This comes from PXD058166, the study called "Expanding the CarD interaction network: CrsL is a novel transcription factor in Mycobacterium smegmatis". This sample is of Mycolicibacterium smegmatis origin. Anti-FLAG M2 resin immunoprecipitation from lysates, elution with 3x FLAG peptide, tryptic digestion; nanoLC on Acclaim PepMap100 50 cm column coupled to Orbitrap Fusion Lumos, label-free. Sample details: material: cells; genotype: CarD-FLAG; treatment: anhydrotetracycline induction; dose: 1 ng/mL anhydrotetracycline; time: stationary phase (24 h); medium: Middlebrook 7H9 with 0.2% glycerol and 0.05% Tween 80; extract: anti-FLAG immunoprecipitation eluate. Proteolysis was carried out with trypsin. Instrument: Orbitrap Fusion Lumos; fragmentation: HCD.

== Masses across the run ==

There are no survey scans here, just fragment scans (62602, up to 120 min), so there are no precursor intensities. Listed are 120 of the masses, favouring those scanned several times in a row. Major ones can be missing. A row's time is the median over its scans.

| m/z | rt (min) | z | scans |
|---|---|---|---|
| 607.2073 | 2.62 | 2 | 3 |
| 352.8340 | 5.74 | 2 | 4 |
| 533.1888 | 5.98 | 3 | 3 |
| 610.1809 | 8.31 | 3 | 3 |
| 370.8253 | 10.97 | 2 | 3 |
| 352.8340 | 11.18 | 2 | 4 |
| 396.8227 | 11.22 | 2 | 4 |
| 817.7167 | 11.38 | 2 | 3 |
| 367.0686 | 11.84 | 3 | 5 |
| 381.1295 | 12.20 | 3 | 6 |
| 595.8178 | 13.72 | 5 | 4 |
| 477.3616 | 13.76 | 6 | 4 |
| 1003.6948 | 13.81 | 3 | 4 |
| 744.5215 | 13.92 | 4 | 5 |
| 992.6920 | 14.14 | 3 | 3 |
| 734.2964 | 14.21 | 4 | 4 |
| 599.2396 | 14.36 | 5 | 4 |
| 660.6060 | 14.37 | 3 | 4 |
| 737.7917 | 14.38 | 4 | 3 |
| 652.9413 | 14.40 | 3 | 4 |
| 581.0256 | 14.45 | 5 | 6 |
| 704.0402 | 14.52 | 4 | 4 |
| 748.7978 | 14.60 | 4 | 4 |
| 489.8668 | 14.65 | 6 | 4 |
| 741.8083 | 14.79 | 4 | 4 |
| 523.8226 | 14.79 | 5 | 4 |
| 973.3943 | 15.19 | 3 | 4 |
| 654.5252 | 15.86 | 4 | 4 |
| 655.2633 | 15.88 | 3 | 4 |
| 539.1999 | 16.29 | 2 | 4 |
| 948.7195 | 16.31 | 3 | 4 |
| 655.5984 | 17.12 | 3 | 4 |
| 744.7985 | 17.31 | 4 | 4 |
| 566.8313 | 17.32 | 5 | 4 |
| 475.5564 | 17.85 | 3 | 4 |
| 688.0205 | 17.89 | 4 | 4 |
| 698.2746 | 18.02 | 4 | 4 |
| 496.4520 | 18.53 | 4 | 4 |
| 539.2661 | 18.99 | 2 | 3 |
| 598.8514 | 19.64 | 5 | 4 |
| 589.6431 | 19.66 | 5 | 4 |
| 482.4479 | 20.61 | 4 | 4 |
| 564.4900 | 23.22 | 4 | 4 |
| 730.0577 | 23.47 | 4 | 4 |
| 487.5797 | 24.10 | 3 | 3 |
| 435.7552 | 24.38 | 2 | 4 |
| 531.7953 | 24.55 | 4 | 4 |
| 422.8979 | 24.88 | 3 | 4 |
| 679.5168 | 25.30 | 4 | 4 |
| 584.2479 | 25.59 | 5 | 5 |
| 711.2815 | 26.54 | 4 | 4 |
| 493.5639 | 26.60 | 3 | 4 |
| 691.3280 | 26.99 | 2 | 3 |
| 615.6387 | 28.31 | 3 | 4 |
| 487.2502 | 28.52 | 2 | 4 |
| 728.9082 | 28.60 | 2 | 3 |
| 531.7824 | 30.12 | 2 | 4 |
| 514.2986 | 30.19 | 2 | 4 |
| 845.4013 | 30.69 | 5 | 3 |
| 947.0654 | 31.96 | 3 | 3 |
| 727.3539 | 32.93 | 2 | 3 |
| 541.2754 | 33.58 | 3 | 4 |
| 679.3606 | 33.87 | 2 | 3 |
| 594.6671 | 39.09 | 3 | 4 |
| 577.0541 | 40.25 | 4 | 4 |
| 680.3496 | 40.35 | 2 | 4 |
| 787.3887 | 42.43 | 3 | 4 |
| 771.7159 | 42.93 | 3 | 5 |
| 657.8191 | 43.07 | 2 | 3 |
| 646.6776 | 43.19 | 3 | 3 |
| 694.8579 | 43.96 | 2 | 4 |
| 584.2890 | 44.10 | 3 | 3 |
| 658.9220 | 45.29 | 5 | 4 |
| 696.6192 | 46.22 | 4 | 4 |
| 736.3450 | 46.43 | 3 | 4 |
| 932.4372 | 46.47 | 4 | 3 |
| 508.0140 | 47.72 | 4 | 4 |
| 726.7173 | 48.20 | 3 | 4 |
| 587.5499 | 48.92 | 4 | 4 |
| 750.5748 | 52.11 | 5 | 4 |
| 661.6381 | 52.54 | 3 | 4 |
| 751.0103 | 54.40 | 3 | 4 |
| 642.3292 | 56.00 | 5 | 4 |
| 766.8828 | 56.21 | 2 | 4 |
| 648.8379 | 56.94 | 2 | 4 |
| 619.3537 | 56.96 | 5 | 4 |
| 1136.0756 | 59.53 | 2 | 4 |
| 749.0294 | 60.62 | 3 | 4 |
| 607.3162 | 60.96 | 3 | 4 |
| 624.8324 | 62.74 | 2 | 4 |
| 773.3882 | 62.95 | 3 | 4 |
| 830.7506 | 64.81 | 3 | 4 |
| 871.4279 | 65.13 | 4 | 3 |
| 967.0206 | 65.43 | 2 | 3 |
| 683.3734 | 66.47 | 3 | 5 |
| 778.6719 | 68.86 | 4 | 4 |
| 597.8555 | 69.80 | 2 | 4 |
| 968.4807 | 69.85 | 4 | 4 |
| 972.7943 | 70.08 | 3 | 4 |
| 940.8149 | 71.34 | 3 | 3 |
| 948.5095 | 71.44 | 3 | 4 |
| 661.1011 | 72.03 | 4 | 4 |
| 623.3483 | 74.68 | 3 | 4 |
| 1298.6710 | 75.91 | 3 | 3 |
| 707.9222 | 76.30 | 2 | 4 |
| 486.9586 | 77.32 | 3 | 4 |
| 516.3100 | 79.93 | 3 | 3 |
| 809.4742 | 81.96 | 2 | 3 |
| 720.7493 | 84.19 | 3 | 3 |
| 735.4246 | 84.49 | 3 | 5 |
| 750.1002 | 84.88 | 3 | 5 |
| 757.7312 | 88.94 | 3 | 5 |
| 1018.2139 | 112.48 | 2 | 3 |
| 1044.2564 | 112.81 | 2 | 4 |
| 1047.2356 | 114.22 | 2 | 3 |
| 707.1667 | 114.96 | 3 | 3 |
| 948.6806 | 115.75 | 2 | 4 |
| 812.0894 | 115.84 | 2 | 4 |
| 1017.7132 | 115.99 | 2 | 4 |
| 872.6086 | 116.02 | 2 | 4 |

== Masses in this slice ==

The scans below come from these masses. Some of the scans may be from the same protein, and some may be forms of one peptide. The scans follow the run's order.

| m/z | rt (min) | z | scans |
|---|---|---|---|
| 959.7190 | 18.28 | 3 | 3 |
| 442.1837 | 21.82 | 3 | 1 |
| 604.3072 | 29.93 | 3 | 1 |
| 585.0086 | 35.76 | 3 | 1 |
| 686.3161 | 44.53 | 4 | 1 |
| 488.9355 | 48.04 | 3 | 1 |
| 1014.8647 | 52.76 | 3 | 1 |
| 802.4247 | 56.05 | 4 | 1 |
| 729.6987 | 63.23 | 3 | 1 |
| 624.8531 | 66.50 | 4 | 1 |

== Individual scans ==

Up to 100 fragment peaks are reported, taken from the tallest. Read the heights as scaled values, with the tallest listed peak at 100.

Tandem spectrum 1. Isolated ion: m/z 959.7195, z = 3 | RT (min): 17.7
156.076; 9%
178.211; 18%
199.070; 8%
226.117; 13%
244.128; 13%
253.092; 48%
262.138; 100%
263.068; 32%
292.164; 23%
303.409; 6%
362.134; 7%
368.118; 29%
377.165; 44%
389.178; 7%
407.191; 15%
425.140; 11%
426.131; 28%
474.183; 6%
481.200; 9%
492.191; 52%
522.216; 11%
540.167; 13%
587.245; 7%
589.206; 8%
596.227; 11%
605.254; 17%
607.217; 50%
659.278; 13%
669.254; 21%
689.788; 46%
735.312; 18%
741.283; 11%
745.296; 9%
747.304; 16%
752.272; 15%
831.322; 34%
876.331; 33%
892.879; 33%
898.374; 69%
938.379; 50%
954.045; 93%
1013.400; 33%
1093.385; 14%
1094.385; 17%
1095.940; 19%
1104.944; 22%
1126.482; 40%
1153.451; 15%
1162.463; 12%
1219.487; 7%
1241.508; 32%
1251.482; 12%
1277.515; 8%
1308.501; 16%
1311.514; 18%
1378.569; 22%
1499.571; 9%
Annotated peaks: no ion series assigned
Putative IDs: no confident match

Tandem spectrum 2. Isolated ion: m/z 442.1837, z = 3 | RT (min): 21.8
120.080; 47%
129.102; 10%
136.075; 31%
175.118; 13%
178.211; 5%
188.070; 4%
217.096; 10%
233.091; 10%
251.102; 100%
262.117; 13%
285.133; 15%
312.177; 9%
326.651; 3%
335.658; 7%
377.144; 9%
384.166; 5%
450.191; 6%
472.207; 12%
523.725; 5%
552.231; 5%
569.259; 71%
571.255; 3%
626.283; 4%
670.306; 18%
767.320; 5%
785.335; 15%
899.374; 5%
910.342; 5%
Annotated peaks: y1 = 175.118 | y2 = 312.177 | y3 = 472.207 | y4 = 569.259 | y4^2+ = 285.133 | y5 = 670.306 | y5^2+ = 335.658 | y6 = 785.335 | y7 = 899.374 | y7^2+ = 450.191 | y8^2+ = 523.725 | y4-NH3 = 552.231 | y5-H2O^2+ = 326.651 | y6-H2O = 767.320 | y6-H2O^2+ = 384.166 | a2 = 251.102 | int(FN) = 262.117 | int(FND) = 377.144 | imm F = 120.080 | imm Y = 136.075
Putative IDs:
* DYFNDTPC(cam)HR [very strong]

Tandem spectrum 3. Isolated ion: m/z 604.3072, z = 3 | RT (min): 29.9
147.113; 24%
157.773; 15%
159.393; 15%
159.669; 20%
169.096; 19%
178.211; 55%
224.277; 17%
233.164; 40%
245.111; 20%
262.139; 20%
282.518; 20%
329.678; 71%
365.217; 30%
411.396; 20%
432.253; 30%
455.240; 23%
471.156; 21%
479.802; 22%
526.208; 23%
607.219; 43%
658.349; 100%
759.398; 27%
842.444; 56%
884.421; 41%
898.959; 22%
Annotated peaks: y4 = 432.253 | y6 = 658.349 | y6^2+ = 329.678 | y7 = 759.398 | b8 = 884.421 | y9-H2O^2+ = 455.240 | a2 = 233.164 | int(PA) = 169.096
Putative IDs:
* FIISHNGDPATPEGISR [strong]

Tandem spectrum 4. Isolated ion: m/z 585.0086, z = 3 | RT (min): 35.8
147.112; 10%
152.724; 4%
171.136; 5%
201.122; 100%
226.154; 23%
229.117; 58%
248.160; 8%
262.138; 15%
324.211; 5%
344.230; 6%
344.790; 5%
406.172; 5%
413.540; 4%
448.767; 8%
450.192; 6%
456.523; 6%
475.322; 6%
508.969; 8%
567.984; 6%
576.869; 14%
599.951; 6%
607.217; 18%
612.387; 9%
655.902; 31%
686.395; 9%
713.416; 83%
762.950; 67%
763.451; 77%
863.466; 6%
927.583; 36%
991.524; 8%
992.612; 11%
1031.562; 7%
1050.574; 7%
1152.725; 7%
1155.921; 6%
Annotated peaks: y1 = 147.112 | y2 = 248.160 | y4 = 475.322 | y8 = 927.583 | y10 = 1152.725 | y10^2+ = 576.869 | y11^2+ = 612.387 | y12^2+ = 655.902 | y13^2+ = 713.416 | y14^2+ = 762.950 | y14^3+ = 508.969 | b2 = 229.117 | a2 = 201.122 | int(PK) = 226.154 | y14^2+ isotope = 763.451
Putative IDs:
* DLVDSAPKPLLEKVTK [very strong]

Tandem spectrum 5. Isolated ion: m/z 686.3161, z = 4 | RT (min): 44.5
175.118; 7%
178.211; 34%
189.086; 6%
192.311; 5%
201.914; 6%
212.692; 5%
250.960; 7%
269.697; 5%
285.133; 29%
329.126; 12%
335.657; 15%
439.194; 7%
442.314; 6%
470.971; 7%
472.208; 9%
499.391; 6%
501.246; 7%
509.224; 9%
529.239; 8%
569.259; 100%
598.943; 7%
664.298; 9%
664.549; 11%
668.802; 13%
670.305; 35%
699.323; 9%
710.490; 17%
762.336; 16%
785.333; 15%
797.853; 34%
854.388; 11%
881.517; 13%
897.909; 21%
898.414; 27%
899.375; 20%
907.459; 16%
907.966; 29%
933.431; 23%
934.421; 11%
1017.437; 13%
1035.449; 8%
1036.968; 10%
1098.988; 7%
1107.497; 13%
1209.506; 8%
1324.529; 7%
Against scan 2, this peptide measures about 1417.71 Da heavier. Recurring here: scan 2's y1, y3, y4, y4^2+, y5, y5^2+, y6 and y7.
Annotated peaks: y1 = 175.118 | y3 = 472.208 | y4 = 569.259 | y4^2+ = 285.133 | y5 = 670.305 | y5^2+ = 335.657 | y6 = 785.333 | y7 = 899.375 | y9 = 1209.506 | y10 = 1324.529 | y12^2+ = 762.336 | y13^2+ = 797.853 | y14^2+ = 854.388 | y15^2+ = 897.909 | y15^3+ = 598.943 | y16^2+ = 933.431 | y19^2+ = 1107.497 | b3 = 329.126 | b5 = 529.239 | b10 = 1035.449 | b19^2+ = 1036.968 | y19-NH3^2+ = 1098.988 | b10-H2O = 1017.437 | a5 = 501.246 | y15^2+ isotope = 898.414
Putative IDs:
* APC(cam)TVNSFASLAAKDYFNDTPC(cam)HR [very strong]

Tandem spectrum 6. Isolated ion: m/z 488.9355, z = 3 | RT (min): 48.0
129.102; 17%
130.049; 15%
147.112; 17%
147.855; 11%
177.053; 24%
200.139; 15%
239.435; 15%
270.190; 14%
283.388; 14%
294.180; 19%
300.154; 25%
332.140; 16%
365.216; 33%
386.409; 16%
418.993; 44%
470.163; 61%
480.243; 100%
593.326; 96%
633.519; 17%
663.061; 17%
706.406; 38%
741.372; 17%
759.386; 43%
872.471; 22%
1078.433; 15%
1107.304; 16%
Annotated peaks: y1 = 147.112 | y2 = 294.180 | y3 = 365.216 | y4 = 480.243 | y5 = 593.326 | y6 = 706.406 | b2 = 200.139 | b7 = 759.386 | b8 = 872.471 | y1-H2O = 129.102 | b7-H2O = 741.372 | int(LDA) = 300.154
Putative IDs:
* AKLSTEELLDAFK [very strong]

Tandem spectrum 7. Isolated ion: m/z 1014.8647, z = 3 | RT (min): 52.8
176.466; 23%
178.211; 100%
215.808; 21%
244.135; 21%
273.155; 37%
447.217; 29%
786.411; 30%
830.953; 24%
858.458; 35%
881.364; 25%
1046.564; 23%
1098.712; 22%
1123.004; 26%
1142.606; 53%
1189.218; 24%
Annotated peaks: y4 = 447.217 | y8 = 858.458 | y11 = 1142.606 | y15^2+ = 786.411 | b3 = 273.155
Putative IDs:
* SGKVPTDPATISVSMVTTQGNIGLQLDNAK [weak]

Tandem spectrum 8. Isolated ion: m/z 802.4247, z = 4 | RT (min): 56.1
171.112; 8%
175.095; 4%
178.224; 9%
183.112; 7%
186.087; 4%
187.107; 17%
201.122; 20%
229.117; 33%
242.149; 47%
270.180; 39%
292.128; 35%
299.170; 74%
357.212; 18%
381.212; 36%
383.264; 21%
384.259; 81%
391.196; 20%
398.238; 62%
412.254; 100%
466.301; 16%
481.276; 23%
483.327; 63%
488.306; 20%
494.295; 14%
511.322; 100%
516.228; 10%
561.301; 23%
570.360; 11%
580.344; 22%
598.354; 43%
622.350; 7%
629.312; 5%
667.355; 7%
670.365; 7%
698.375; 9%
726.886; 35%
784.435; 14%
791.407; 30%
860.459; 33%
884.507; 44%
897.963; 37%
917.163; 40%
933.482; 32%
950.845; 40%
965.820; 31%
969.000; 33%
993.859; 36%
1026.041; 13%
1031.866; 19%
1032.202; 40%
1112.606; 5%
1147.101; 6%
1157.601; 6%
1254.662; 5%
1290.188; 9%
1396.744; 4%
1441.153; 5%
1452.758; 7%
Annotated peaks: y4 = 488.306 | y8 = 884.507 | y10^3+ = 357.212 | y14^2+ = 698.375 | y15 = 1452.758 | y15^2+ = 726.886 | y16^2+ = 791.407 | y19^2+ = 897.963 | y20^2+ = 933.482 | y21^2+ = 969.000 | y24^2+ = 1147.101 | y32^3+ = 1031.866 | b2 = 229.117 | b5 = 516.228 | b6 = 629.312 | b11 = 1157.601 | a2 = 201.122 | int(AGG) = 186.087 | int(GLA) = 242.149 | int(KIAA) = 384.259 | y32^3+ isotope = 1032.202
Putative IDs:
* IDETGLATLDKIAAGGVEGGGPDGKPALDVELK [strong]

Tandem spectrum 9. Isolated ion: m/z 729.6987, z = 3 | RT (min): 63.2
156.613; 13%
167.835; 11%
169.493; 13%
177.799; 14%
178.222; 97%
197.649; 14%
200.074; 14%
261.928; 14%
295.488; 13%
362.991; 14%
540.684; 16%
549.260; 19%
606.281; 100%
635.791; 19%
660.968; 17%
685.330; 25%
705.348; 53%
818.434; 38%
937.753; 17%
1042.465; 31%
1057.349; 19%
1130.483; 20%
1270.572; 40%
Annotated peaks: y5 = 549.260 | y6 = 606.281 | y7 = 705.348 | y8 = 818.434 | b11 = 1042.465 | b13 = 1270.572
Putative IDs:
* LPDGASASIDDVEVIVGSATDR [strong]

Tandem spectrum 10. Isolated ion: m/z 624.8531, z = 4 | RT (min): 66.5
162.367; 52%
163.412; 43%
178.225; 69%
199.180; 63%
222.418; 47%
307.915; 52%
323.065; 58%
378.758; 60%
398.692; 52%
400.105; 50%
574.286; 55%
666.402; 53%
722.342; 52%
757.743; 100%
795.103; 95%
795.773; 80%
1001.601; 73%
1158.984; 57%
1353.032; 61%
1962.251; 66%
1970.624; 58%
Annotated peaks: no ion series assigned
Putative IDs: not identified

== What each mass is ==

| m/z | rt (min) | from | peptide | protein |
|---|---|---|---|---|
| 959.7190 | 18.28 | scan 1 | unassigned | - |
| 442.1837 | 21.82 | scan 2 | DYFNDTPC(cam)HR | Peptidyl-prolyl cis-trans isomerase (A0QWK5) |
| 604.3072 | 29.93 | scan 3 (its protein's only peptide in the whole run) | FIISHNGDPATPEGISR | mmpL4b (rests on one peptide) |
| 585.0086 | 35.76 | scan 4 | DLVDSAPKPLLEKVTK | rplL |
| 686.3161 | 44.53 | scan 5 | APC(cam)TVNSFASLAAKDYFNDTPC(cam)HR | Peptidyl-prolyl cis-trans isomerase (A0QWK5) |
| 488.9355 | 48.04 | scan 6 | AKLSTEELLDAFK | rplL |
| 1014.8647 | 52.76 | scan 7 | SGKVPTDPATISVSMVTTQGNIGLQLDNAK (uncertain) | Peptidyl-prolyl cis-trans isomerase (A0QWK5), if the peptide is right |
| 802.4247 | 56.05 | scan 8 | IDETGLATLDKIAAGGVEGGGPDGKPALDVELK | Peptidyl-prolyl cis-trans isomerase (A0QWK5) |
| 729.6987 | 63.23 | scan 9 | LPDGASASIDDVEVIVGSATDR | DUF1707 domain-containing protein (A0QVI4) |
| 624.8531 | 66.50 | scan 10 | unassigned | - |

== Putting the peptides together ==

- Scans 2, 5 and 8: 3 peptides of Peptidyl-prolyl cis-trans isomerase (MSMEG_2974, A0QWK5). These scans cover residues 141-164 and 250-282 of its 287 residues. Scan 7 may belong here too.
- Scans 4 and 6: 2 peptides of Large ribosomal subunit protein bL12 (rplL, I7G5C1). These scans cover residues 2-14 and 95-110 of its 130 residues.